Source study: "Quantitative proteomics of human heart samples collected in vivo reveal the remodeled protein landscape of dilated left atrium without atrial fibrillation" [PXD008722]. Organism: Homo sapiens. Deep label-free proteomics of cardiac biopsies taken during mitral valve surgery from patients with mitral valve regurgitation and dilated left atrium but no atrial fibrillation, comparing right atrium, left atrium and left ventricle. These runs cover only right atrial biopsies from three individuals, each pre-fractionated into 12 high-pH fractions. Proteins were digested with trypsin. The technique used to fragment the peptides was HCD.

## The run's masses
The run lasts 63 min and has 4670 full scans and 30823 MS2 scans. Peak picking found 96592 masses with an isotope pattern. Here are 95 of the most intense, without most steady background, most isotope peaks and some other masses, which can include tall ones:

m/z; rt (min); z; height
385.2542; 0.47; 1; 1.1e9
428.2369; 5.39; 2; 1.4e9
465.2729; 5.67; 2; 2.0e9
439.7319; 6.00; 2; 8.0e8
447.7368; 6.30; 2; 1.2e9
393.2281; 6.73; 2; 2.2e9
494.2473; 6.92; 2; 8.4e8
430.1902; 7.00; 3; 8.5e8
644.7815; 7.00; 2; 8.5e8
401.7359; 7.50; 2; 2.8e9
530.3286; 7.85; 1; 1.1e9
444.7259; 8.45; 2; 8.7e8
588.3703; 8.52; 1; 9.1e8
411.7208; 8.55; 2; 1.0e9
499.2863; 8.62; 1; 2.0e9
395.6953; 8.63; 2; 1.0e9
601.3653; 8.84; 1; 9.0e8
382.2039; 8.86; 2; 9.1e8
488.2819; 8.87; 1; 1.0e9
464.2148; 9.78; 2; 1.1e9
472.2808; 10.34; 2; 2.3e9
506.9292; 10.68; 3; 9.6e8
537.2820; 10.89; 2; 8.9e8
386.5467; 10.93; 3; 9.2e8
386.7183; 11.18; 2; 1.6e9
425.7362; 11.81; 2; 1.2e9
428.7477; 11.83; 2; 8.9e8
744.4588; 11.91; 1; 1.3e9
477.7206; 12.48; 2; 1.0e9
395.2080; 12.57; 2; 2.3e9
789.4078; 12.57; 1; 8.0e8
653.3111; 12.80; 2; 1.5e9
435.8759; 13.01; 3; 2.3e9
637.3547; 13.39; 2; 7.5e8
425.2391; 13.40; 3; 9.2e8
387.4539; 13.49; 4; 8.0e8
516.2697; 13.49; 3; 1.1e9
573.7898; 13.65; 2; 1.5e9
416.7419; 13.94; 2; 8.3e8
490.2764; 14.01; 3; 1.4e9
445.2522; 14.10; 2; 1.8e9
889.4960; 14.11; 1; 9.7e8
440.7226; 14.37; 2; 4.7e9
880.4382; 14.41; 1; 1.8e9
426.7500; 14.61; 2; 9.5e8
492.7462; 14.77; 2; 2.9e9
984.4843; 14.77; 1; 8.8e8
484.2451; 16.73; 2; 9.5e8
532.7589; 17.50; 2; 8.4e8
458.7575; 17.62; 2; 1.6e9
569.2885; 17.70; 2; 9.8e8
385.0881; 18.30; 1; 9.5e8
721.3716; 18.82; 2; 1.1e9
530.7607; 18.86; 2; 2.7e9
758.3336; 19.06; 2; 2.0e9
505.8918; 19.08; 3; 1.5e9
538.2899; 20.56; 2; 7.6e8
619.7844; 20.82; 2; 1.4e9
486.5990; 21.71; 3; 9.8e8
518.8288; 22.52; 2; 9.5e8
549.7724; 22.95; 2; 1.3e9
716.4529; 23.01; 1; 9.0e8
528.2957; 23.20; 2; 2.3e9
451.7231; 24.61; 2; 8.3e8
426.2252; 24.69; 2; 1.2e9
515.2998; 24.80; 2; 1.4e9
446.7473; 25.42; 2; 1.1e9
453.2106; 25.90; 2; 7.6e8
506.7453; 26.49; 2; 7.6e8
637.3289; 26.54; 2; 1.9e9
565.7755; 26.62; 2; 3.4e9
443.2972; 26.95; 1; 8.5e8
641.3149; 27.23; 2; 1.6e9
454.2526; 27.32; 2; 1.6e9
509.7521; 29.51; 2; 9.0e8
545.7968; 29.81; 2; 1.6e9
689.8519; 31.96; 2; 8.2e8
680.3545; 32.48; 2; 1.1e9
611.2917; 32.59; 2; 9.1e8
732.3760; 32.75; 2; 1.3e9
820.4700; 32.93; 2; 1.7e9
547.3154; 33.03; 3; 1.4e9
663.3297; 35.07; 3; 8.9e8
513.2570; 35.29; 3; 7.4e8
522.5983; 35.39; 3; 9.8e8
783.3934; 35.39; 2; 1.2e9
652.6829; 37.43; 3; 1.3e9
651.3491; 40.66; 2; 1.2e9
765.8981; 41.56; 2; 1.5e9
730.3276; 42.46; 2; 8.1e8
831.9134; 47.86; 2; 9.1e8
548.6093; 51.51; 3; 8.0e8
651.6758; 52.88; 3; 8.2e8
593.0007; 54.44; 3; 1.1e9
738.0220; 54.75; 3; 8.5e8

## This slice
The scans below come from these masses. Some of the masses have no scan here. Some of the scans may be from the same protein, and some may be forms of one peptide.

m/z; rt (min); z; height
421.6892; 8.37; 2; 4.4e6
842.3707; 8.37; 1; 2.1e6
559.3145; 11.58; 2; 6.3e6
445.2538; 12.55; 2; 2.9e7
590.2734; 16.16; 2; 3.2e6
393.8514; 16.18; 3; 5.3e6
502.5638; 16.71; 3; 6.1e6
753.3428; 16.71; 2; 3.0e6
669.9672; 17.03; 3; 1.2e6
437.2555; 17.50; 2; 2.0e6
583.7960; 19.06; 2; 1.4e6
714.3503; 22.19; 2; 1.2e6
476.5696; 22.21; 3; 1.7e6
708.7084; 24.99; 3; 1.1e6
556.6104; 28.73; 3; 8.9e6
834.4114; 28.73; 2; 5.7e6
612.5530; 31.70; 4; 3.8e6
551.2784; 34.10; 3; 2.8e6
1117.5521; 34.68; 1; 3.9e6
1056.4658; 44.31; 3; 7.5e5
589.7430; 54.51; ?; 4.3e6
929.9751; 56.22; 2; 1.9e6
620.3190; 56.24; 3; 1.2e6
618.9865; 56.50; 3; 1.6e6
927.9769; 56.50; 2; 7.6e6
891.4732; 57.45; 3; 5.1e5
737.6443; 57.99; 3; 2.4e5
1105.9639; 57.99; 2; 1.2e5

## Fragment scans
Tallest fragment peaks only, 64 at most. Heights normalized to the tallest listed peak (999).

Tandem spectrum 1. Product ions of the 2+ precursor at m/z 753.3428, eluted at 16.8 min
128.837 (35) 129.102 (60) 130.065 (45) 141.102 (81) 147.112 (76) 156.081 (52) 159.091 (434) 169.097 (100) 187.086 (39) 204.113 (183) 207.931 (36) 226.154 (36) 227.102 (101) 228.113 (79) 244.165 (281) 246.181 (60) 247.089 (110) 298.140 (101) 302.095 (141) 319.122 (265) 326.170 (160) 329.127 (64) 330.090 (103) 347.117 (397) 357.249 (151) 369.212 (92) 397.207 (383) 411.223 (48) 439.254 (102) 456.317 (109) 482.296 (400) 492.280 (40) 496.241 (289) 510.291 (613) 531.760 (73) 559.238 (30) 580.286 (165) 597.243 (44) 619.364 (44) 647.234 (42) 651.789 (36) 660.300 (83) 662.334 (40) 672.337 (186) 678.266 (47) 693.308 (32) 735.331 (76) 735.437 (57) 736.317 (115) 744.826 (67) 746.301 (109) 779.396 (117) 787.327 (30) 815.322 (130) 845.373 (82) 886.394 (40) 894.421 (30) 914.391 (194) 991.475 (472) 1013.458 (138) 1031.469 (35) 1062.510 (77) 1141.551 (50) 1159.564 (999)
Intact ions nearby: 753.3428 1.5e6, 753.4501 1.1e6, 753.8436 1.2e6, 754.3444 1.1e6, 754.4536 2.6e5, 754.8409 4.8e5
Peak labels:
ion	m/z
y1-H2O	129.102
PA-CO internal	141.102
y1	147.112
immonium W	159.091
PA internal	169.097
y2	246.181
a2	319.122
C[Carbamidomethyl]PA internal	329.127
b2	347.117
y8++	496.241
y9++	531.760
y10++	580.286
y5	619.364
PDC[Carbamidomethyl]HH internal	647.234
y11-NH3++	651.789
y11++	660.300
PAPDC[Carbamidomethyl]H internal	678.266
precursor-NH3++	744.826
PDC[Carbamidomethyl]HHV internal	746.301
y6	779.396
y7	894.421
y8	991.475
y9	1062.510
y10-H2O	1141.551
y10	1159.564
Top candidate: WC[Carbamidomethyl]PAPDC[Carbamidomethyl]HHVVK, probability 0.99
From: E3 ubiquitin-protein ligase ARIH1 (ARIH1, Q9Y4X5)

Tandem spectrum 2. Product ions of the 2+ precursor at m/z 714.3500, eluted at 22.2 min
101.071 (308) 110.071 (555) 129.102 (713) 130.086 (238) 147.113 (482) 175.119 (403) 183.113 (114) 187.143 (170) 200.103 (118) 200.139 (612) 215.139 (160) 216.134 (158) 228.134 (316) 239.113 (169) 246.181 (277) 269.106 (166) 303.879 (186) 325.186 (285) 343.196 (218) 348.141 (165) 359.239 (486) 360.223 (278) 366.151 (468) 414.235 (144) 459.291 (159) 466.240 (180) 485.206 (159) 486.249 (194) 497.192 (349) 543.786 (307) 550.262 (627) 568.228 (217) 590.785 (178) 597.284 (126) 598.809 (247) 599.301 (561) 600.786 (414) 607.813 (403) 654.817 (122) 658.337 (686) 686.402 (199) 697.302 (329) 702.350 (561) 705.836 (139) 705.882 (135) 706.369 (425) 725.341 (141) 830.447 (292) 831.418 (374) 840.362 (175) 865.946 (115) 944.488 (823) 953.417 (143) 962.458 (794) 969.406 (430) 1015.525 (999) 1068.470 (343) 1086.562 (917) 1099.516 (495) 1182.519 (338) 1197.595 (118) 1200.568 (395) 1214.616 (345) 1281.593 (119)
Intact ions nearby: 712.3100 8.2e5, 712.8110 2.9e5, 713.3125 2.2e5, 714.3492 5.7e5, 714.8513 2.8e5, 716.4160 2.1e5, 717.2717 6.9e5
Peak labels:
ion	m/z
immonium Q	101.071
immonium H	110.071
y1-H2O	129.102
y1-NH3	130.086
y1	147.113
a2	200.139
b2	228.134
y2	246.181
y3-NH3	343.196
y3	360.223
y4	459.291
b4	466.240
b8++	485.206
y9++	550.262
b5	597.284
y10++	600.786
precursor-NH3++	705.836
b6	725.341
y7	831.418
b7	840.362
y8	962.458
b8	969.406
b9	1068.470
y9	1099.516
b10	1182.519
y10	1200.568
b11	1281.593
Top candidate: NLTHMQDEVNVK, probability 0.99
From: Uveal autoantigen with coiled-coil domains and ankyrin repeats (UACA, Q9BZF9)

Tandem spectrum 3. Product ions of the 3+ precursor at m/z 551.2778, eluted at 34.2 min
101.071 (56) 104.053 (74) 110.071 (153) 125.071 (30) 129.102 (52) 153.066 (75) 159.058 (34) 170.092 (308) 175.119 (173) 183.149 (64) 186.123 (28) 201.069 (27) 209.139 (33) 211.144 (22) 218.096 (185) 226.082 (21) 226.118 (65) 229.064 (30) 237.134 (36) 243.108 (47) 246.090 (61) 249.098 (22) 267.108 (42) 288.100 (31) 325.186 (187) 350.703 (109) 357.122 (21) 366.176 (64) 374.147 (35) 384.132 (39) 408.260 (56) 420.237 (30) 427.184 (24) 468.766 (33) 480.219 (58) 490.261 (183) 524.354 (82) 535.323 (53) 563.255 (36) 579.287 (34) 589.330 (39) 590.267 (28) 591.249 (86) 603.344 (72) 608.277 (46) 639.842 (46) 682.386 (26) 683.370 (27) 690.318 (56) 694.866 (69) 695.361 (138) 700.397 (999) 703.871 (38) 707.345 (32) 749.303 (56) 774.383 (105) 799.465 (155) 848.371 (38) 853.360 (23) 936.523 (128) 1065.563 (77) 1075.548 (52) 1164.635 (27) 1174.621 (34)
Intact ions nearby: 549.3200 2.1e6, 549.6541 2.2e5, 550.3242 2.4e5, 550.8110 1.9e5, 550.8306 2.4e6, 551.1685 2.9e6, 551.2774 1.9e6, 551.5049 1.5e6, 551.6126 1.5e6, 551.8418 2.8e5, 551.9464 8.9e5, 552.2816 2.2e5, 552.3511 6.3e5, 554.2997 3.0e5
Peak labels:
ion	m/z
immonium Q	101.071
immonium M	104.053
immonium H	110.071
y1	175.119
PL-CO internal	183.149
HV-CO internal	209.139
PL internal	211.144
a2	218.096
b2-NH3	229.064
HV internal	237.134
QN internal	243.108
b2	246.090
EH-H2O internal	249.098
EH internal	267.108
y6++	350.703
b3-NH3	357.122
VEH internal	366.176
b3	374.147
b7++	427.184
y8++	468.766
NVEH internal	480.219
y4	490.261
y5	603.344
y11++	639.842
y6-H2O	682.386
y6-NH3	683.370
y12-H2O++	694.866
y12-NH3++	695.361
y6	700.397
y12++	703.871
y7	799.465
b7	853.360
y8	936.523
y9	1065.563
y10	1164.635
Top candidate: NMQNVEHVPLSLDR, probability 0.99
From: Proteasome subunit beta type-1 (PSMB1, P20618)

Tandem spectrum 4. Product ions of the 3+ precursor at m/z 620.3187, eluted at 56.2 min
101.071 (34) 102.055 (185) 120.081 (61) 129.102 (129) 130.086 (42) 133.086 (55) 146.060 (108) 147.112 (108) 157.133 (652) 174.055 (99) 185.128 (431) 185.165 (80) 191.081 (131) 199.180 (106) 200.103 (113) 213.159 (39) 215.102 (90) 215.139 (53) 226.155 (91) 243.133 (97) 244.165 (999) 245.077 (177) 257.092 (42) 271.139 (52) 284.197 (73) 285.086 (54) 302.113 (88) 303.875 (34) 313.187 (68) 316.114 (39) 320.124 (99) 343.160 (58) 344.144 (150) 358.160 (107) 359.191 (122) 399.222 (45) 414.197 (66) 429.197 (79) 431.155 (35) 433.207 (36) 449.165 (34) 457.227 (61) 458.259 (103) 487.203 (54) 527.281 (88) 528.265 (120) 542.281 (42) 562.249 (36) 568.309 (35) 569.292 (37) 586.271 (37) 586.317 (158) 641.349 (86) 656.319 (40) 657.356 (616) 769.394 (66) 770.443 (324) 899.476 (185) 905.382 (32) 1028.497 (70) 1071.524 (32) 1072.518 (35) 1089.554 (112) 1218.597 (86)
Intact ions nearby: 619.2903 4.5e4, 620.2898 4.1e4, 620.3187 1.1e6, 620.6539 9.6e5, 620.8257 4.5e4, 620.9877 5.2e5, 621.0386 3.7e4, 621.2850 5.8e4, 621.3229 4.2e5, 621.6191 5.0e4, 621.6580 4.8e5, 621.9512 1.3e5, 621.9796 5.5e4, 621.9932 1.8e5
Peak labels:
ion	m/z
immonium Q	101.071
immonium E	102.055
y1-H2O	129.102
y1-NH3	130.086
y1	147.112
a2	157.133
b2	185.128
LV-CO internal	185.165
AQ internal	200.103
LV internal	213.159
VD internal	215.102
EL-CO internal	215.139
y2-H2O	226.155
EL internal	243.133
y2	244.165
DE internal	245.077
b3	284.197
EW[Trp->Kynurenin]-H2O internal	302.113
IAQ internal	313.187
EW[Trp->Kynurenin] internal	320.124
QVD internal	343.160
VDE internal	344.144
DEL internal	358.160
y3	359.191
b4	399.222
AQVD internal	414.197
EW[Trp->Kynurenin]E-H2O internal	431.155
LEW[Trp->Kynurenin] internal	433.207
EW[Trp->Kynurenin]E internal	449.165
LVDE internal	457.227
y4	458.259
DELE internal	487.203
b5	528.265
ELEW[Trp->Kynurenin] internal	562.249
y5-H2O	568.309
y5-NH3	569.292
y5	586.317
b6	641.349
y6	657.356
y7	770.443
y8	899.476
y9-NH3	1072.518
y9	1089.554
y10	1218.597
Top candidate: ALVDELEW[Trp->Kynurenin]EIAQVDPK, probability 0.90
From: Protein canopy homolog 2 (CNPY2, Q9Y2B0)

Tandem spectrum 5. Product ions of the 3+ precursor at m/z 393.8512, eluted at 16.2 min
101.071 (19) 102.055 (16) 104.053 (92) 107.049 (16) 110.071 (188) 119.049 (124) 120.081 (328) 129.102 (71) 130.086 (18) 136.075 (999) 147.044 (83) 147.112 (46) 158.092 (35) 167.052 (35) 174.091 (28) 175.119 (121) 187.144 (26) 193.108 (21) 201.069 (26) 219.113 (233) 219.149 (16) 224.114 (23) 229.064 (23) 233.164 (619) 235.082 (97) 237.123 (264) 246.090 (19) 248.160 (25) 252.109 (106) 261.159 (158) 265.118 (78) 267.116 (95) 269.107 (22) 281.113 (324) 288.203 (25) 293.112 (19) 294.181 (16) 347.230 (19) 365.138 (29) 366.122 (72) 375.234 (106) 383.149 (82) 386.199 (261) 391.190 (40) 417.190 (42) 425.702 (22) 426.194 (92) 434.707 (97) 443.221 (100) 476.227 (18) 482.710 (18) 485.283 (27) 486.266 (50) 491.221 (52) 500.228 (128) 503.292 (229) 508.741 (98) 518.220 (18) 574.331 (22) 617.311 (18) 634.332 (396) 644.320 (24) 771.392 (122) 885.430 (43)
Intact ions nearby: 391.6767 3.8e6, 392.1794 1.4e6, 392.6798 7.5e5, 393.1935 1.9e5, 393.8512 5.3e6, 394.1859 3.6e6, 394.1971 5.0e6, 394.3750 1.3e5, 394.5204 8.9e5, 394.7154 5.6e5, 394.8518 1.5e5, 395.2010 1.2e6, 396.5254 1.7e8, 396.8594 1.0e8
Peak labels:
ion	m/z
immonium Q	101.071
immonium M	104.053
immonium H	110.071
immonium Y	136.075
y1-NH3	158.092
y1	175.119
NH-CO internal	224.114
MN internal	246.090
NH internal	252.109
a2	267.116
HM internal	269.107
y2	288.203
y3	375.234
MNH internal	383.149
y6++	386.199
y7-NH3++	434.707
y7++	443.221
y4-H2O	485.283
y4-NH3	486.266
y8-NH3++	500.228
y4	503.292
y8++	508.741
y5-NH3	617.311
y5	634.332
y6	771.392
y7	885.430
Top candidate: YMNHMQSLR, probability 0.99
From: E3 ubiquitin-protein ligase ARIH1 (ARIH1, Q9Y4X5)

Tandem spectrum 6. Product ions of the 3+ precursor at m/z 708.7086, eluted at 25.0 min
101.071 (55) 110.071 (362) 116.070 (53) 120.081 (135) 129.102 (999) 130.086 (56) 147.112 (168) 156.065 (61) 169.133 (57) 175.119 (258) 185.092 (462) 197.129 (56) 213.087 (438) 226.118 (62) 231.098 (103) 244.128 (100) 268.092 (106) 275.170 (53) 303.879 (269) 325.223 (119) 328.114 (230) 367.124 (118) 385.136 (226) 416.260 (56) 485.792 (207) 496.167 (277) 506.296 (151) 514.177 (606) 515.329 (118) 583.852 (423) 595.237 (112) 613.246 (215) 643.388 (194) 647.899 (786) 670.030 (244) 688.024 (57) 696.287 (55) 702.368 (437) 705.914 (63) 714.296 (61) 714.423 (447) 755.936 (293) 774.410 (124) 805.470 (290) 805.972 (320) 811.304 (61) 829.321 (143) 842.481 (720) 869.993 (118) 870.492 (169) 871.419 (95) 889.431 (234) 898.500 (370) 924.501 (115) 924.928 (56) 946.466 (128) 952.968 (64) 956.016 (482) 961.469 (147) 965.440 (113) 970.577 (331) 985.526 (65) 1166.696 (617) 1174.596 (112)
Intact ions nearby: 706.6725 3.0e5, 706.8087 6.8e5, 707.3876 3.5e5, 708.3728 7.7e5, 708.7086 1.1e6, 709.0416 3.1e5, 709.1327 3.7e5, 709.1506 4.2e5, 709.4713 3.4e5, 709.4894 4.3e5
Peak labels: no assignments
Top candidate: unidentified

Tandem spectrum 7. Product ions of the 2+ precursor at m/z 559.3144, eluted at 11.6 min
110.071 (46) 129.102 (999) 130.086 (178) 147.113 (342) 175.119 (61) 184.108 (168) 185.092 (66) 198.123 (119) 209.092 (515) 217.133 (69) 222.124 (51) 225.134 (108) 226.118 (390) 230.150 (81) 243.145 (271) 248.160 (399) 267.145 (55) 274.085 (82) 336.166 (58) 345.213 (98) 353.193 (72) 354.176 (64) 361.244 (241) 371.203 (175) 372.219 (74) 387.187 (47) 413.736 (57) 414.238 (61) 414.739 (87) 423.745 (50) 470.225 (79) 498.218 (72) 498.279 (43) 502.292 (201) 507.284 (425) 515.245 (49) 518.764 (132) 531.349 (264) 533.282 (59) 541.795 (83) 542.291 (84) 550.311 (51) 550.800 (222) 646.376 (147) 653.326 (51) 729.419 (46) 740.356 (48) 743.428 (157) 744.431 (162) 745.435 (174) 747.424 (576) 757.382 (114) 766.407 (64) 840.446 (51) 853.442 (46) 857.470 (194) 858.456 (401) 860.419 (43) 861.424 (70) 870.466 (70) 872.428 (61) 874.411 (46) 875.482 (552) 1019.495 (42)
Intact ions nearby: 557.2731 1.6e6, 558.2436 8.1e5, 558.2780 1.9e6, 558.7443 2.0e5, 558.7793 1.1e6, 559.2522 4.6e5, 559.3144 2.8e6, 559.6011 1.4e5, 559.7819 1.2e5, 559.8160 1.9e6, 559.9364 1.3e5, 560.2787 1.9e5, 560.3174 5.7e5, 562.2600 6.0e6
Peak labels:
ion	m/z
y1-H2O	129.102
y1-NH3	130.086
y1	147.113
b2-H2O	225.134
b2-NH3	226.118
y2-H2O	230.150
b2	243.145
y2	248.160
b3-H2O	353.193
b3-NH3	354.176
y3	361.244
b3	371.203
TDGI internal	387.187
y9++	502.292
y5	531.349
precursor-H2O++	550.311
precursor-NH3++	550.800
y6	646.376
y7-H2O	729.419
b7-NH3	740.356
y7	747.424
b7	757.382
b8-NH3	853.442
y8-H2O	857.470
y8-NH3	858.456
b8	870.466
y8	875.482
Top candidate: NKQTDGILTK, probability 0.99
From: Phosphatidylinositol-3,5-bisphosphate 3-phosphatase MTMR6 (MTMR6, Q9Y217)

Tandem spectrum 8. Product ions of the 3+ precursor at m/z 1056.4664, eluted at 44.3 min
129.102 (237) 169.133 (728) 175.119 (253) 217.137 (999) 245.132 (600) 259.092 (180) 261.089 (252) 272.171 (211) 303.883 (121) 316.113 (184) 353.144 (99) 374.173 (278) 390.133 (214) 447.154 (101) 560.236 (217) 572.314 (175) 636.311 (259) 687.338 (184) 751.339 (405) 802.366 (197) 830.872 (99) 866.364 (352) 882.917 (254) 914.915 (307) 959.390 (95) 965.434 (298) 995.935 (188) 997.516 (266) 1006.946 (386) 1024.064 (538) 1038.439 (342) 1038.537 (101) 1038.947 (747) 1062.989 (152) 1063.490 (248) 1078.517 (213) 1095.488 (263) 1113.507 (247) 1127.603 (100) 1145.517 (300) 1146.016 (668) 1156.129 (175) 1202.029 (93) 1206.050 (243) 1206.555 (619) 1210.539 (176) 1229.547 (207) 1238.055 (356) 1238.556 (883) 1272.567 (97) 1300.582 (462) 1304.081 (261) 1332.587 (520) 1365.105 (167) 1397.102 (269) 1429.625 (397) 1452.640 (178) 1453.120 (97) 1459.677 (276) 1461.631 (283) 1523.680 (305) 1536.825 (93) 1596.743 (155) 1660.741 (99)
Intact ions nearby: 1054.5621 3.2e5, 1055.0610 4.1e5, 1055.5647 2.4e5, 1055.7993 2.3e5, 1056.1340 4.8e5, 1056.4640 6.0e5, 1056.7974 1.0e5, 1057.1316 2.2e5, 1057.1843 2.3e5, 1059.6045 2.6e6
Peak labels:
ion	m/z
y1	175.119
a2	217.137
b2	245.132
EEG internal	316.113
b3	374.173
MEE internal	390.133
MEEG internal	447.154
b5	560.236
y5-CH4SO	572.314
y5	636.311
y6-CH4SO	687.338
y6	751.339
y7-CH4SO	802.366
y14++	830.872
y7	866.364
y16-CH4SO++	882.917
y16++	914.915
b9-H2O	959.390
y8	965.434
y18++	1038.439
y18++ isotope	1038.947
y9	1078.517
y10-CH4SO	1127.603
y20++	1145.517
y20++ isotope	1146.016
y22-CH4SO++	1206.050
y22-CH4SO++ isotope	1206.555
y22-NH3++	1229.547
y22++	1238.055
y22++ isotope	1238.556
y13-CH4SO	1459.677
y13	1523.680
y14-CH4SO	1596.743
y14	1660.741
Top candidate: IMEEGMGQTISC[Carbamidomethyl]PAHGC[Carbamidomethyl]DILVDDNTVM[Oxidation]R with an M+2 precursor, probability 0.98
From: E3 ubiquitin-protein ligase ARIH1 (ARIH1, Q9Y4X5)

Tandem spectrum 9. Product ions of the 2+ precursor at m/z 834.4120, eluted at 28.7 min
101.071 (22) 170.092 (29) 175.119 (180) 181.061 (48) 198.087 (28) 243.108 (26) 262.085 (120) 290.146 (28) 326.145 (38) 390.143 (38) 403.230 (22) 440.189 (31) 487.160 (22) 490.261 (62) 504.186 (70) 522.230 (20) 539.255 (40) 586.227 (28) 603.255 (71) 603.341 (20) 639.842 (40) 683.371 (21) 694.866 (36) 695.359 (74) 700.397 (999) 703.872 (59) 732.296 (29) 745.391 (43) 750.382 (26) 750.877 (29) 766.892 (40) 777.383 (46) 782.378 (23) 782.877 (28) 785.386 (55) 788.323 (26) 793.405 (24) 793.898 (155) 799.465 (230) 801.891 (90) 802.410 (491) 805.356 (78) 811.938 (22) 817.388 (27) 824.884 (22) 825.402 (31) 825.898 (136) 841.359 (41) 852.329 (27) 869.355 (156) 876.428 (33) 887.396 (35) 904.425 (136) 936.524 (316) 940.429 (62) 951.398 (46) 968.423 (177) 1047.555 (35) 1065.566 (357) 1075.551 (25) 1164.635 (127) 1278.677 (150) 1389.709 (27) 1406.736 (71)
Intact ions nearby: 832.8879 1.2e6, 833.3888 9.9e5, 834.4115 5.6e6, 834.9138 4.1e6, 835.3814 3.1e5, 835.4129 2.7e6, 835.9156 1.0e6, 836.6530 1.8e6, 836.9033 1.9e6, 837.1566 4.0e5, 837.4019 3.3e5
Compared with scan 3, this peptide measures about 16.00 Da heavier. The peaks in common include scan 3's y5, y6, y7, y8, y9, y10, y11++ and y12++. Moved by the same mass: scan 3's b2 to 262.085, b3 to 390.143, b7 to 869.355.
Peak labels:
ion	m/z
immonium Q	101.071
y1	175.119
b2-CH4SO	198.087
QN internal	243.108
b2	262.085
y2	290.146
b3-CH4SO	326.145
b3	390.143
y3	403.230
b4-CH4SO	440.189
b4-NH3	487.160
y4	490.261
b4	504.186
b5-CH4SO	539.255
b5-NH3	586.227
b5	603.255
y5	603.341
y11++	639.842
y6-NH3	683.371
y12-H2O++	694.866
y12-NH3++	695.359
y6	700.397
y12++	703.872
b6	732.296
y13-CH4SO++	745.391
y13++	777.383
y7	799.465
precursor-CH4SO++	802.410
b7-CH4SO	805.356
precursor-H2O++	825.402
precursor-NH3++	825.898
a7	841.359
b7-NH3	852.329
b7	869.355
b8-CH4SO	904.425
y8	936.524
a8	940.429
b8-NH3	951.398
b8	968.423
y9-H2O	1047.555
y9	1065.566
y10	1164.635
y11	1278.677
y12-NH3	1389.709
y12	1406.736
Top candidate: NM[Oxidation]QNVEHVPLSLDR, probability 0.99
From: Proteasome subunit beta type-1 (PSMB1, P20618)

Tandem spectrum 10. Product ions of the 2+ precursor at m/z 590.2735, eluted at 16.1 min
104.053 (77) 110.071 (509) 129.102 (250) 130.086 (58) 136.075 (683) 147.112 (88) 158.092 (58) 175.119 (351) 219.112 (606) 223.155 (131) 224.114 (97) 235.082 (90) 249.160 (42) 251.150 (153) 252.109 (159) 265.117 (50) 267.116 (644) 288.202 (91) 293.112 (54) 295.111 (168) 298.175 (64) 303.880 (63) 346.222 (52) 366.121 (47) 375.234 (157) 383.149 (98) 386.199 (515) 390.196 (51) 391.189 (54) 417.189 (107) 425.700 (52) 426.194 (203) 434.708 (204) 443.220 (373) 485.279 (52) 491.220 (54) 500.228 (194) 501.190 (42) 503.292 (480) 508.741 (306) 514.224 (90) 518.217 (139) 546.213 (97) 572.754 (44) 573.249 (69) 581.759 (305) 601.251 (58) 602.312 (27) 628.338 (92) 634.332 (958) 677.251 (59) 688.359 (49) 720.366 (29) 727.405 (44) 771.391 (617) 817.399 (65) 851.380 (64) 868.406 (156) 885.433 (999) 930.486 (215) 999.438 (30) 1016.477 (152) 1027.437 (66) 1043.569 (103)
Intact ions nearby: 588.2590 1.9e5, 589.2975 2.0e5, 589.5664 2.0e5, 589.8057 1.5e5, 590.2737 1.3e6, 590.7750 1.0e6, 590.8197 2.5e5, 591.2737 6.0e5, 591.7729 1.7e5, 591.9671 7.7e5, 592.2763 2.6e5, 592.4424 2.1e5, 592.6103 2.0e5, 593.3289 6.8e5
The same neutral mass as scan 5, at another charge and at about the same time. Recurring here: scan 5's y3, y4, y5, y6, y6++, y7, y7++ and y8++.
Peak labels:
ion	m/z
immonium M	104.053
immonium H	110.071
immonium Y	136.075
y1-NH3	158.092
y1	175.119
NH-CO internal	224.114
NH internal	252.109
a2	267.116
y2	288.202
b2	295.111
y3	375.234
MNH internal	383.149
y6++	386.199
y7-NH3++	434.708
y7++	443.220
y4-H2O	485.279
y8-NH3++	500.228
y4	503.292
y8++	508.741
a4	518.217
b4	546.213
precursor-NH3++	581.759
y5	634.332
b5	677.251
y6	771.391
y7-NH3	868.406
y7	885.433
y8	1016.477
Top candidate: YMNHMQSLR, probability 0.99
From: E3 ubiquitin-protein ligase ARIH1 (ARIH1, Q9Y4X5)

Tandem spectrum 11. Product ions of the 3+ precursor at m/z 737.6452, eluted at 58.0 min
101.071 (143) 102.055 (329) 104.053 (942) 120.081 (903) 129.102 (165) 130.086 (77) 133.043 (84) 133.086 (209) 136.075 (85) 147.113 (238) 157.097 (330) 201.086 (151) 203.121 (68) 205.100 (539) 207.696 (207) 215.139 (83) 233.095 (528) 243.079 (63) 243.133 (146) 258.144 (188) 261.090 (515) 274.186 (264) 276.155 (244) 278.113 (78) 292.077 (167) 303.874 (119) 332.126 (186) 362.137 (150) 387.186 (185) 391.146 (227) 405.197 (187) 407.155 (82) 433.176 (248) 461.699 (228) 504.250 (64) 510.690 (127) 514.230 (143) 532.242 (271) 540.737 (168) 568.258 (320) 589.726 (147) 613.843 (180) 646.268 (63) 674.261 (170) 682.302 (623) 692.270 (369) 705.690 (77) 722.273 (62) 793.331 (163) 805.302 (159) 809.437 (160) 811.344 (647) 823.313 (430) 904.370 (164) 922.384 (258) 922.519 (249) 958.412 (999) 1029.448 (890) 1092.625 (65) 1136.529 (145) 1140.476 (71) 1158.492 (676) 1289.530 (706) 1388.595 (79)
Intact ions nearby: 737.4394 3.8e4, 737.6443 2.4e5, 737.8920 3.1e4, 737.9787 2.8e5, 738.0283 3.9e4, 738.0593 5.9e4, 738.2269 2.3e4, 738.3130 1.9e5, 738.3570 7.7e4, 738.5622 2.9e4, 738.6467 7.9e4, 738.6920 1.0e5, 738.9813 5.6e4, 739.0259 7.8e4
Peak labels:
ion	m/z
immonium E	102.055
immonium M	104.053
immonium F	120.081
y1-H2O	129.102
y1-NH3	130.086
immonium C(cam)	133.043
immonium Y	136.075
y1	147.113
EA internal	201.086
a2	205.100
b2	233.095
ME-H2O internal	243.079
y2-H2O	258.144
ME internal	261.090
y2	276.155
NY internal	278.113
C[Carbamidomethyl]M internal	292.077
MEA internal	332.126
b3	362.137
y3-H2O	387.186
VC[Carbamidomethyl]M internal	391.146
y3	405.197
ENY internal	407.155
b4	433.176
a5	504.250
b5-H2O	514.230
b5	532.242
y4	568.258
b6-H2O	674.261
y5	682.302
b6	692.270
y6-H2O	793.331
b7-H2O	805.302
y6	811.344
b7	823.313
b8-H2O	904.370
b8	922.384
y7	958.412
y8	1029.448
y9-H2O	1140.476
y9	1158.492
y10	1289.530
y11	1388.595
Top candidate: TMEAVC[Carbamidomethyl]MVMEAFENYEEK, probability 0.99
From: von Willebrand factor A domain-containing protein 8 (VWA8, A3KMH1)

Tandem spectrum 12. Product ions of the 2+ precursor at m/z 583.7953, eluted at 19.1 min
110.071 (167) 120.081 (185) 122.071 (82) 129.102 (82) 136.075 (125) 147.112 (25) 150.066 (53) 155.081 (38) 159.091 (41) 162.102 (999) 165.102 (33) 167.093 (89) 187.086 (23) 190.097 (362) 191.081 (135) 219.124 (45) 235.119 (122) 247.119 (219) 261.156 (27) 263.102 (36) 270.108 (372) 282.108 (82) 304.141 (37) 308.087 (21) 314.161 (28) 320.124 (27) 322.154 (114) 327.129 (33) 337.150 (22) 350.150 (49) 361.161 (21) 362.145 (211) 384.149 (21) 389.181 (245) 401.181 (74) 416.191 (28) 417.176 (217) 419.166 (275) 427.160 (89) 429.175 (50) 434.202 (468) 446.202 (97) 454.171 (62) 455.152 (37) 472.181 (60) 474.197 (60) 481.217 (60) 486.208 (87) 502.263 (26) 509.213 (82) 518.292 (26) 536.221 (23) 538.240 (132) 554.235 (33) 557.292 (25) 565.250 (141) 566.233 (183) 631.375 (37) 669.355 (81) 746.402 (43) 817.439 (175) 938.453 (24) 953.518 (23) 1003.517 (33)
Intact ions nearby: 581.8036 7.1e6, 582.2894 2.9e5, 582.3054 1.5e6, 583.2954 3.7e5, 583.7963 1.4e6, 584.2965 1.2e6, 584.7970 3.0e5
Peak labels:
ion	m/z
y1-H2O	129.102
immonium Y	136.075
y1	147.112
immonium W	159.091
y2	261.156
a2	322.154
b2	350.150
y8++	502.263
y4	518.292
y5	631.375
y6	746.402
y7	817.439
y8	1003.517
Top candidate: YWADIKENK, probability 0.90
From: Nuclear receptor-binding protein (NRBP1, Q9UHY1)

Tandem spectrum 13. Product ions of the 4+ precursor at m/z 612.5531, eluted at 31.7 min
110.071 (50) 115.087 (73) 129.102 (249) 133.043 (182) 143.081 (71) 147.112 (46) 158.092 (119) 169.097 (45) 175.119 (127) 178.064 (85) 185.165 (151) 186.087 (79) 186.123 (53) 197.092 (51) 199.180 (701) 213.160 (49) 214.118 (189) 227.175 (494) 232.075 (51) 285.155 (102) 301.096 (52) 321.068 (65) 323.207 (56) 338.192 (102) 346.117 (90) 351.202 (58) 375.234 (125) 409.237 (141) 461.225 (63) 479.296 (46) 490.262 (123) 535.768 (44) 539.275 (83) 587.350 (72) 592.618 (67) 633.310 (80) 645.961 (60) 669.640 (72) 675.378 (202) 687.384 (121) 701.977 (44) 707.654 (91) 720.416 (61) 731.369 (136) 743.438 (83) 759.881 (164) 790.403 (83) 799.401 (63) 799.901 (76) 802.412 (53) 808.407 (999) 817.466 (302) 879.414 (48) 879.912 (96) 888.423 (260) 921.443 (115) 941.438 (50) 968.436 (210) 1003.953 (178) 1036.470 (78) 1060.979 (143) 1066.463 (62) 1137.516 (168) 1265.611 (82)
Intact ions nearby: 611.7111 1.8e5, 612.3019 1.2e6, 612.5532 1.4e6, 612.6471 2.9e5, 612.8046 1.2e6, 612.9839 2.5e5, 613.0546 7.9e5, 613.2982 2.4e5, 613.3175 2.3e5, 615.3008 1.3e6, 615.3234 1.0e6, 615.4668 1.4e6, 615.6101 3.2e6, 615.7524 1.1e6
Peak labels:
ion	m/z
immonium C(cam)	133.043
y1-NH3	158.092
y1	175.119
LV-CO internal	185.165
NA internal	186.087
GK internal	186.123
a2	199.180
LV internal	213.160
VN internal	214.118
b2	227.175
AC[Carbamidomethyl] internal	232.075
VNA internal	285.155
C[Carbamidomethyl]C[Carbamidomethyl] internal	321.068
y6++	338.192
NAC[Carbamidomethyl] internal	346.117
PGPV internal	351.202
y3	375.234
y8++	461.225
PGPVK internal	479.296
y4	490.262
y15+++	539.275
y16+++	592.618
y11++	633.310
y17+++	645.961
y18+++	669.640
y6	675.378
y19+++	707.654
y13++	731.369
y14++	759.881
y7	790.403
y15-H2O++	799.401
y15-NH3++	799.901
y15++	808.407
y16-H2O++	879.414
y16-NH3++	879.912
y16++	888.423
y8	921.443
y17++	968.436
y18++	1003.953
y9	1036.470
y19++	1060.979
y10	1137.516
y11	1265.611
Top candidate: ILVNAC[Carbamidomethyl]C[Carbamidomethyl]PGPVKTDMDGKDSIR with an M+1 precursor, probability 0.99
From: Carbonyl reductase [NADPH] 3 (CBR3, O75828)

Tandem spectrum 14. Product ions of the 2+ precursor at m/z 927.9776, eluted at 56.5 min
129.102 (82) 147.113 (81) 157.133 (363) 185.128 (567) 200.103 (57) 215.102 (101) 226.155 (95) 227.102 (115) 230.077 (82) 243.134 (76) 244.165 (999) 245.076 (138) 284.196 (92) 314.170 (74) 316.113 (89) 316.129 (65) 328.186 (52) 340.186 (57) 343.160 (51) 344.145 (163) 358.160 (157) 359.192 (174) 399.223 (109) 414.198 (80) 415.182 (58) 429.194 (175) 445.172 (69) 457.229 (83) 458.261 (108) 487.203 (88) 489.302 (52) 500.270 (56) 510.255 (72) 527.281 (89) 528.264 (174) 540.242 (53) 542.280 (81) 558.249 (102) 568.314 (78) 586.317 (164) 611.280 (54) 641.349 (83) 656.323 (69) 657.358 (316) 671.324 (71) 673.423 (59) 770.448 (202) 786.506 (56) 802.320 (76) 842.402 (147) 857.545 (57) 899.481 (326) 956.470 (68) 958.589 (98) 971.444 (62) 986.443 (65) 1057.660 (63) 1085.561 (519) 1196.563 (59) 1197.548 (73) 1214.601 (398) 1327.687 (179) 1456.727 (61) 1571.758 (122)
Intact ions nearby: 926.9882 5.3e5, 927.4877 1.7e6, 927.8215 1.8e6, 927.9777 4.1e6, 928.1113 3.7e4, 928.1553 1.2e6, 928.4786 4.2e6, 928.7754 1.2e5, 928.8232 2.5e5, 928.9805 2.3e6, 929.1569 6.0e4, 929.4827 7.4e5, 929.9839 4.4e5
Compared with scan 4, this peptide measures about 3.99 Da lighter. The peaks in common include that scan's b6, y1, y2, y3, y4, y5, y6 and y8. Moved by the same mass: that scan's y9 to 1085.561, y10 to 1214.601.
Peak labels:
ion	m/z
y1-H2O	129.102
y1	147.113
a2	157.133
b2	185.128
AQ internal	200.103
VD internal	215.102
y2-H2O	226.155
EL internal	243.134
y2	244.165
DE internal	245.076
b3	284.196
EIA internal	314.170
EW internal	316.129
LVD internal	328.186
QVD internal	343.160
VDE internal	344.145
DEL internal	358.160
y3	359.192
b4	399.223
AQVD internal	414.198
EWE internal	445.172
LVDE internal	457.229
y4	458.261
DELE internal	487.203
a5	500.270
b5-H2O	510.255
b5	528.264
y5-H2O	568.314
y5	586.317
b6	641.349
y6	657.358
y8	899.481
b8	956.470
y9	1085.561
y10	1214.601
y11	1327.687
y12	1456.727
y13	1571.758
Top candidate: ALVDELEWEIAQVDPK, probability 0.99
From: Protein canopy homolog 2 (CNPY2, Q9Y2B0)

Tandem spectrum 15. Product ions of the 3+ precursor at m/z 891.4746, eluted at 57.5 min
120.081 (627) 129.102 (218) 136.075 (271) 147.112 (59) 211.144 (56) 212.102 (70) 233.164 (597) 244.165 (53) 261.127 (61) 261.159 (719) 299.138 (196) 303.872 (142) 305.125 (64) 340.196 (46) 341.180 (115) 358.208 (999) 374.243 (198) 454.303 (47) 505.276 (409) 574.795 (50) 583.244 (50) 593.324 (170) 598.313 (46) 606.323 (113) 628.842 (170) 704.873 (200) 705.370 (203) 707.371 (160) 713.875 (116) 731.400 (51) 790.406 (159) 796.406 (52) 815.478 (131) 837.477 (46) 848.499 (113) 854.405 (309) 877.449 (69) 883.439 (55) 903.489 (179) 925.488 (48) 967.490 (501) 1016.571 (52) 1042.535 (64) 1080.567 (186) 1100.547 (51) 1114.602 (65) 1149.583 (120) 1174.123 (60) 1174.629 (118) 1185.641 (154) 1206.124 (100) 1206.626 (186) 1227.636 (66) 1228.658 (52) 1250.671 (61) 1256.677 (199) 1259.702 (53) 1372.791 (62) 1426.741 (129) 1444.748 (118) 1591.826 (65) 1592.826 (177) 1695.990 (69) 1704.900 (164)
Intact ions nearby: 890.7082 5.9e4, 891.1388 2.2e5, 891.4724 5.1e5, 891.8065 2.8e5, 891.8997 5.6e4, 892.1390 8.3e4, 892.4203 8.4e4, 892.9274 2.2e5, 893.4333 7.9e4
Peak labels:
ion	m/z
immonium F	120.081
y1-H2O	129.102
y1	147.112
PN internal	212.102
a2	233.164
LM[Oxidation] internal	261.127
b2	261.159
y3-H2O	340.196
y3-NH3	341.180
y3	358.208
b3	374.243
y4	505.276
b11++	593.324
y5	606.323
b12++	628.842
y6	707.371
b14-H2O++	713.875
y7-CH4SO	790.406
b7	815.478
y7	854.405
y8-CH4SO	903.489
y8	967.490
y9-CH4SO	1016.571
y19++	1042.535
y9	1080.567
b10	1114.602
y21++	1149.583
b11	1185.641
b22++	1206.124
b22++ isotope	1206.626
y10	1227.636
y11-CH4SO	1250.671
b12	1256.677
b14-H2O	1426.741
b14	1444.748
b15	1591.826
b15 isotope	1592.826
b16	1704.900
Top candidate: LFIVDARPAMAATSFILM[Oxidation]TTFPNK with an M+1 precursor, probability 0.99
From: NSFL1 cofactor p47 (NSFL1C, Q9UNZ2)

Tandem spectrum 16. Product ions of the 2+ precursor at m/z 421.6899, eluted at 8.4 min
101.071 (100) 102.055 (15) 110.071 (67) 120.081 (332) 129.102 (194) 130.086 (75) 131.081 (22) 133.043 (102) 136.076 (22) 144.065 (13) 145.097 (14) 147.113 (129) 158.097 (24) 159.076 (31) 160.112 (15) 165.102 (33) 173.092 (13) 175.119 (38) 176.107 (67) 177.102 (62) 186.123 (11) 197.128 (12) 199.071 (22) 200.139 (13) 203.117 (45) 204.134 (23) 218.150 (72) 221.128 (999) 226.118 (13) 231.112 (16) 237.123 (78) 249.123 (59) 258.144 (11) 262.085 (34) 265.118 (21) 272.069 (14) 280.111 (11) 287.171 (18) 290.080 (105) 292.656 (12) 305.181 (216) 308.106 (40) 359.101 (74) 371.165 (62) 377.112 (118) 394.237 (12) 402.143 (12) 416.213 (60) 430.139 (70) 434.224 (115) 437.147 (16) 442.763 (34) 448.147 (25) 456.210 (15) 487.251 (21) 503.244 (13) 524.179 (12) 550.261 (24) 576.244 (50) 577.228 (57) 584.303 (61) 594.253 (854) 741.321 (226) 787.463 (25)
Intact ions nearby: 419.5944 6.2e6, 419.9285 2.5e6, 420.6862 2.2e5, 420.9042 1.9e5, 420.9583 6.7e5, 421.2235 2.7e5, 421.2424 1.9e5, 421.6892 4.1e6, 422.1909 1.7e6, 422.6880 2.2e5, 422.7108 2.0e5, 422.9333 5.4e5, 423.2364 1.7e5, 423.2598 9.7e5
Peak labels:
ion	m/z
immonium E	102.055
immonium F	120.081
y1-H2O	129.102
y1-NH3	130.086
SA-CO internal	131.081
immonium C(cam)	133.043
y1	147.113
SA internal	159.076
y2-H2O	200.139
y2	218.150
a2	221.128
b2-H2O	231.112
b2	249.123
C[Carbamidomethyl]E-CO internal	262.085
C[Carbamidomethyl]E-H2O internal	272.069
FC[Carbamidomethyl]-CO internal	280.111
y3-H2O	287.171
C[Carbamidomethyl]E internal	290.080
y3	305.181
FC[Carbamidomethyl] internal	308.106
C[Carbamidomethyl]ES-H2O internal	359.101
y6++	371.165
C[Carbamidomethyl]ES internal	377.112
y4-H2O	416.213
y4	434.224
FC[Carbamidomethyl]E internal	437.147
C[Carbamidomethyl]ESA internal	448.147
FC[Carbamidomethyl]ES internal	524.179
y5-H2O	576.244
y5-NH3	577.228
y5	594.253
y6	741.321
Top candidate: TFC[Carbamidomethyl]ESAK, probability 0.99
From: Uveal autoantigen with coiled-coil domains and ankyrin repeats (UACA, Q9BZF9)

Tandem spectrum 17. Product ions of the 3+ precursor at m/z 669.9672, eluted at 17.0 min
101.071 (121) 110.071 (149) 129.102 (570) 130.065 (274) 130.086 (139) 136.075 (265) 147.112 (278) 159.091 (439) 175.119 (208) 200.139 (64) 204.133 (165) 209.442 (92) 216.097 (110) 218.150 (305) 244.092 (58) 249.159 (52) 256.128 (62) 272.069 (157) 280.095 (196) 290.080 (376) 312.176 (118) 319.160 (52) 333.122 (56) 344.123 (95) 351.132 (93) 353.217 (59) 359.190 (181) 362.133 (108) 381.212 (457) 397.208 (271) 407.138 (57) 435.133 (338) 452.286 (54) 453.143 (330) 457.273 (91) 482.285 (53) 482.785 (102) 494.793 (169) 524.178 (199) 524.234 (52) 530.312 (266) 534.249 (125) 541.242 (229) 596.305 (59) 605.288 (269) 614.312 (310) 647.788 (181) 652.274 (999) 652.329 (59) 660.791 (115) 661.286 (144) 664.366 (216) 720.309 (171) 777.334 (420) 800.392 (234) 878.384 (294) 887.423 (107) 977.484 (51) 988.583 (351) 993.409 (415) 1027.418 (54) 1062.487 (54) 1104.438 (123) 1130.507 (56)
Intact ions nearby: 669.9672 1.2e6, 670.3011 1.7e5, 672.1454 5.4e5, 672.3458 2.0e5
Peak labels:
ion	m/z
immonium Q	101.071
y1-H2O	129.102
y1-NH3	130.086
y1	147.112
immonium W	159.091
y2	204.133
GDA internal	244.092
PSA internal	256.128
y3	319.160
b3	359.190
y5	534.249
b6-H2O	596.305
y6	605.288
b6	614.312
y7	720.309
y8	777.334
b7	800.392
y9	878.384
b8	887.423
y10	993.409
y11-NH3	1104.438
b10	1130.507
Top candidate: KTEPSAWSQDTGDANTN[Deamidated]GK, probability 0.98
From: Protein LYRIC (MTDH, Q86UE4)

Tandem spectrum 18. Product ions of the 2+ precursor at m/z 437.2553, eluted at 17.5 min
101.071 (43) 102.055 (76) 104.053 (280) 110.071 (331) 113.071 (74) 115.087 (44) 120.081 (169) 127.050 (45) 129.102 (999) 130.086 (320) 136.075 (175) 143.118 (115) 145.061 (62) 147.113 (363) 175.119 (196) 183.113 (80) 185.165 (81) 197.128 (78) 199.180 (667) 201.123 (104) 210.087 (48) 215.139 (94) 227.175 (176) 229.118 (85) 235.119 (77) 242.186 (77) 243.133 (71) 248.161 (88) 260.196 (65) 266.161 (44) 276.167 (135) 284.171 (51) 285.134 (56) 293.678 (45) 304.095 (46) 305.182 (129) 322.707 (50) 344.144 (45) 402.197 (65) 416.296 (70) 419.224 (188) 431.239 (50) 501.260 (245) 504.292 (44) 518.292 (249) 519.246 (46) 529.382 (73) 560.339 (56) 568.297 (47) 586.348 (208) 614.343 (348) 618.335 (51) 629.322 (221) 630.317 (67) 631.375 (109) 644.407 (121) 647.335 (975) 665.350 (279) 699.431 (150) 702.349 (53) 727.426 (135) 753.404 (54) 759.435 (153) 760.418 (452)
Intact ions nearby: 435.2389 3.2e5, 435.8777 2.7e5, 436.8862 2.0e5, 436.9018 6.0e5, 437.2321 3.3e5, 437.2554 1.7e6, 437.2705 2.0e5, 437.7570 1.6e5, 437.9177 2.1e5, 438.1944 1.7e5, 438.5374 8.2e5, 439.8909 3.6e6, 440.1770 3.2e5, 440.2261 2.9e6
Peak labels:
ion	m/z
immonium E	102.055
y1-H2O	129.102
y1-NH3	130.086
y1	147.113
a2	199.180
EV-CO internal	201.123
LE-CO internal	215.139
b2	227.175
EV internal	229.118
LE internal	243.133
y2	248.161
y3	305.182
y4-NH3	402.197
y4	419.224
y5	518.292
y6-H2O	629.322
y6	647.335
y7	760.418
Top candidate: LLEVNGTK, probability 0.99
From: Phosphatidylinositol-3,5-bisphosphate 3-phosphatase MTMR6 (MTMR6, Q9Y217)

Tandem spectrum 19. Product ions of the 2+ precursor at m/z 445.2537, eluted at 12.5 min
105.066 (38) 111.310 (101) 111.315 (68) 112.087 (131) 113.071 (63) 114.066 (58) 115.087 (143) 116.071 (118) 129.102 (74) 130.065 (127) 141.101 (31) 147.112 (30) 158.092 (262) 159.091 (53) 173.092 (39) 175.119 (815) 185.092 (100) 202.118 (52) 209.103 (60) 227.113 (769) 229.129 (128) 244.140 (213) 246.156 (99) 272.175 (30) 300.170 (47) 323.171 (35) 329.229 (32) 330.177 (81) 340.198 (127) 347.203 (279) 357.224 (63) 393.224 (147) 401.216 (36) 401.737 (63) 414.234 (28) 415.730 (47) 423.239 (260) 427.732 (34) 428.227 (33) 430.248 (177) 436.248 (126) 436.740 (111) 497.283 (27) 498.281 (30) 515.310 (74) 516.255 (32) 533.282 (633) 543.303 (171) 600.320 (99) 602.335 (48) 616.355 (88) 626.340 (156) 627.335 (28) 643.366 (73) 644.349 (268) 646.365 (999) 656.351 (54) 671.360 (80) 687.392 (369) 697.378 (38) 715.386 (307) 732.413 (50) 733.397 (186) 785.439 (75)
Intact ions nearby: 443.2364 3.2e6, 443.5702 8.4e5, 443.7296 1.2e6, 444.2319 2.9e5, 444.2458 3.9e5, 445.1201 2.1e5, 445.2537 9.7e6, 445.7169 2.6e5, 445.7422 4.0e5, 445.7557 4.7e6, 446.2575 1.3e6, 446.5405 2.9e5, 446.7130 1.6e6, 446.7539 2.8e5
Peak labels:
ion	m/z
immonium R-NH3	112.087
y1-NH3	158.092
immonium W	159.091
TA internal	173.092
y1	175.119
b2-NH3	227.113
y2-NH3	229.129
b2	244.140
y2	246.156
LW-CO internal	272.175
LW internal	300.170
a3	329.229
y3-NH3	330.177
b3-NH3	340.198
y3	347.203
b3	357.224
y6-NH3++	393.224
LWT internal	401.216
y6++	401.737
precursor-H2O++	436.248
precursor-NH3++	436.740
a4	515.310
y4-NH3	516.255
y4	533.282
b4	543.303
a5	616.355
b5-H2O	626.340
b5	644.349
y5	646.365
a6	687.392
b6-H2O	697.378
b6	715.386
y6-NH3	785.439
Top candidate: SRLWTAR, probability 0.99
From: Probable D-lactate dehydrogenase, mitochondrial (LDHD, Q86WU2)

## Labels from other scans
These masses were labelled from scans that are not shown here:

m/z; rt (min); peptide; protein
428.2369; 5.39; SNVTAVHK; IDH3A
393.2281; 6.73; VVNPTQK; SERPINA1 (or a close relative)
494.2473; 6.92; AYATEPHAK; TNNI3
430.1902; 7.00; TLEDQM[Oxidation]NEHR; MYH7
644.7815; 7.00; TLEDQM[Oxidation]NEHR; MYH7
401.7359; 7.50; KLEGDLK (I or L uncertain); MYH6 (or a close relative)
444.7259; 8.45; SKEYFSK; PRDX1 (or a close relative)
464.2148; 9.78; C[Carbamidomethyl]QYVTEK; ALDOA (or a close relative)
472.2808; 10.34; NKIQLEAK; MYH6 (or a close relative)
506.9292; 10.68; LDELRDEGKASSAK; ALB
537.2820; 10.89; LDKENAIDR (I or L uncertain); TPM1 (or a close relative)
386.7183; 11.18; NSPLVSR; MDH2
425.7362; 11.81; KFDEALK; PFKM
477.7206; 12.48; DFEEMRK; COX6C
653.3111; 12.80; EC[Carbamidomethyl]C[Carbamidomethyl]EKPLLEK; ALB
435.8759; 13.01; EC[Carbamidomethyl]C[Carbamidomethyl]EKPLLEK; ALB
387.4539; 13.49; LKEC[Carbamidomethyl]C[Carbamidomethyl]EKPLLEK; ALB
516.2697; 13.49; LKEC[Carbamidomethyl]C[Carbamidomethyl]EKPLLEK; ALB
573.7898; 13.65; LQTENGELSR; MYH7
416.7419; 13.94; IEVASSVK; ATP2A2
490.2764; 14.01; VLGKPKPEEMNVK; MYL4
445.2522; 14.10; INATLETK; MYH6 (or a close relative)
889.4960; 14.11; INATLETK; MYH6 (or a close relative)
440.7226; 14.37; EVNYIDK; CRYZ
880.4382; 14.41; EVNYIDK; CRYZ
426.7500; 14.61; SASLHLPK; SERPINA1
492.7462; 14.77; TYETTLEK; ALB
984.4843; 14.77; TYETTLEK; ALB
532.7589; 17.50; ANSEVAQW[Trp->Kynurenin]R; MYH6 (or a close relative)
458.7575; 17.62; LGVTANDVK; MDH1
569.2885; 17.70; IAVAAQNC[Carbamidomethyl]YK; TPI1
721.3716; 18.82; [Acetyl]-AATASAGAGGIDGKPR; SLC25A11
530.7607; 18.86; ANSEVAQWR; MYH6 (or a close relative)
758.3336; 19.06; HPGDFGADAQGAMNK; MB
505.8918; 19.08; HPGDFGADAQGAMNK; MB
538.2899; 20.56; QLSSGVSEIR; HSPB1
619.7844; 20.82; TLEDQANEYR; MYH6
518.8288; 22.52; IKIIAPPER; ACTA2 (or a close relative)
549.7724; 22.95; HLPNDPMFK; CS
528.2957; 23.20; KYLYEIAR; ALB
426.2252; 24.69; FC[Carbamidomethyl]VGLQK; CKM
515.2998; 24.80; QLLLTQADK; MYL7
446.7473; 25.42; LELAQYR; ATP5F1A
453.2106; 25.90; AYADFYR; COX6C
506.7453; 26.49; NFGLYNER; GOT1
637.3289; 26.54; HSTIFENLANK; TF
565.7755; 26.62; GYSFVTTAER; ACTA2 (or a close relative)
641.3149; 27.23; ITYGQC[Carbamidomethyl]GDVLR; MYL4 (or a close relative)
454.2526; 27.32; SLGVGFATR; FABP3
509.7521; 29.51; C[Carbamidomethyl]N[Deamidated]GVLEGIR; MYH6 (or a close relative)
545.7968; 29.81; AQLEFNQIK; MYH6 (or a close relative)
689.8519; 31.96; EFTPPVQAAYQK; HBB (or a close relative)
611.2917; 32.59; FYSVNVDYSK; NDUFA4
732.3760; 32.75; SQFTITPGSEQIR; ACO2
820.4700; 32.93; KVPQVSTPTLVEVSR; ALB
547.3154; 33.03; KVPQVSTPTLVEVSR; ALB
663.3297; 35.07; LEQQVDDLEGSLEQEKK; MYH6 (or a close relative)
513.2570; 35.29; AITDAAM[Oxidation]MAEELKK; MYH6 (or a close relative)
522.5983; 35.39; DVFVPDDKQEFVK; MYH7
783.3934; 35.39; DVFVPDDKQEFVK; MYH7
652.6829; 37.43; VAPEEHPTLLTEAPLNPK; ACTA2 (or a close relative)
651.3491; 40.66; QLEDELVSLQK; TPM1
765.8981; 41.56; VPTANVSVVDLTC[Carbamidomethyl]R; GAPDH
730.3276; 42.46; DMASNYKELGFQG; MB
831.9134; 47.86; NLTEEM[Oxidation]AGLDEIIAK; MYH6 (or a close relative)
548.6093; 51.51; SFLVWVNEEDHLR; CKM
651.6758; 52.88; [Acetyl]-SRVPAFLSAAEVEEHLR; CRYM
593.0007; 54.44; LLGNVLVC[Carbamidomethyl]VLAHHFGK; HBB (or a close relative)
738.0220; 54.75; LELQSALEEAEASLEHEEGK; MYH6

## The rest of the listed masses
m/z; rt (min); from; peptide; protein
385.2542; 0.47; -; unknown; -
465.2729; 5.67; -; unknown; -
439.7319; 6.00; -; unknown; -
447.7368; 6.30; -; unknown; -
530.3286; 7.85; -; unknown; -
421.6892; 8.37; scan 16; TFC[Carbamidomethyl]ESAK; UACA
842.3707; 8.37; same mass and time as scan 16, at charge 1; TFC[Carbamidomethyl]ESAK; UACA
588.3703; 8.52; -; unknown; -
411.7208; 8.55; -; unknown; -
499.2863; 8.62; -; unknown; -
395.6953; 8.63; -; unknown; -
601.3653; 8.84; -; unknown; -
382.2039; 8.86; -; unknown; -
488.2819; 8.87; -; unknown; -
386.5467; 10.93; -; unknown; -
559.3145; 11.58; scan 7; NKQTDGILTK; MTMR6
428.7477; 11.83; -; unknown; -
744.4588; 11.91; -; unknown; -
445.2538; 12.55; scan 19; SRLWTAR; LDHD
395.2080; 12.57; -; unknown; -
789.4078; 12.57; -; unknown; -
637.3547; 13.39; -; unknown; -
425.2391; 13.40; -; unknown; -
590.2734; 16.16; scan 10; YMNHMQSLR; ARIH1
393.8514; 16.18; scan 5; YMNHMQSLR; ARIH1
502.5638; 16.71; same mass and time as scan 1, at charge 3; WC[Carbamidomethyl]PAPDC[Carbamidomethyl]HHVVK; ARIH1
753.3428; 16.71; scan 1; WC[Carbamidomethyl]PAPDC[Carbamidomethyl]HHVVK; ARIH1
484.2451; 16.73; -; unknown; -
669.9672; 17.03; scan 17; KTEPSAWSQDTGDANTN[Deamidated]GK; MTDH
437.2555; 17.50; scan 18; LLEVNGTK; MTMR6
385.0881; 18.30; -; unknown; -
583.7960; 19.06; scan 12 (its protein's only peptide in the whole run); YWADIKENK; NRBP1 (rests on one peptide)
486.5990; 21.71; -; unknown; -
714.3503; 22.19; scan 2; NLTHMQDEVNVK; UACA
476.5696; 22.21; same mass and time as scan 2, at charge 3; NLTHMQDEVNVK; UACA
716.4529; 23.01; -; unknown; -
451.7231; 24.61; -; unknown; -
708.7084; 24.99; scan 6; unknown; -
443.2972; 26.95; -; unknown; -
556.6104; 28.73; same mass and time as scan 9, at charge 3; NM[Oxidation]QNVEHVPLSLDR; PSMB1
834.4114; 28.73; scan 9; NM[Oxidation]QNVEHVPLSLDR; PSMB1
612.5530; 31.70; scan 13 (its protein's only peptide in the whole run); ILVNAC[Carbamidomethyl]C[Carbamidomethyl]PGPVKTDMDGKDSIR with an M+1 precursor; CBR3 (rests on one peptide)
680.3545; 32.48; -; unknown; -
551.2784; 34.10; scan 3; NMQNVEHVPLSLDR; PSMB1
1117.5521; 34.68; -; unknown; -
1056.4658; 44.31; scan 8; IMEEGMGQTISC[Carbamidomethyl]PAHGC[Carbamidomethyl]DILVDDNTVM[Oxidation]R with an M+2 precursor; ARIH1
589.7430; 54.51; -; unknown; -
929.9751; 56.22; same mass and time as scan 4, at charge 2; ALVDELEW[Trp->Kynurenin]EIAQVDPK; CNPY2
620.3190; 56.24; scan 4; ALVDELEW[Trp->Kynurenin]EIAQVDPK; CNPY2
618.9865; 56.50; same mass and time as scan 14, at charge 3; ALVDELEWEIAQVDPK; CNPY2
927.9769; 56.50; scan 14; ALVDELEWEIAQVDPK; CNPY2
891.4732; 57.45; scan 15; LFIVDARPAMAATSFILM[Oxidation]TTFPNK with an M+1 precursor; NSFL1C
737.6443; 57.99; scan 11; TMEAVC[Carbamidomethyl]MVMEAFENYEEK; VWA8
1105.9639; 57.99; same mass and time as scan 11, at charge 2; TMEAVC[Carbamidomethyl]MVMEAFENYEEK; VWA8

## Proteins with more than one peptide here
- Scans 1, 5, 8 and 10: 3 peptides of E3 ubiquitin-protein ligase ARIH1 (ARIH1, Q9Y4X5). These scans cover residues 220-247, 275-286 and 421-429 of its 557 residues.
- Scans 2 and 16: 2 peptides of Uveal autoantigen with coiled-coil domains and ankyrin repeats (UACA, Q9BZF9). These scans cover residues 276-287 and 451-457 of its 1416 residues.
- Scans 7 and 18: 2 peptides of Phosphatidylinositol-3,5-bisphosphate 3-phosphatase MTMR6 (MTMR6, Q9Y217). These scans cover residues 284-291 and 542-551 of its 621 residues.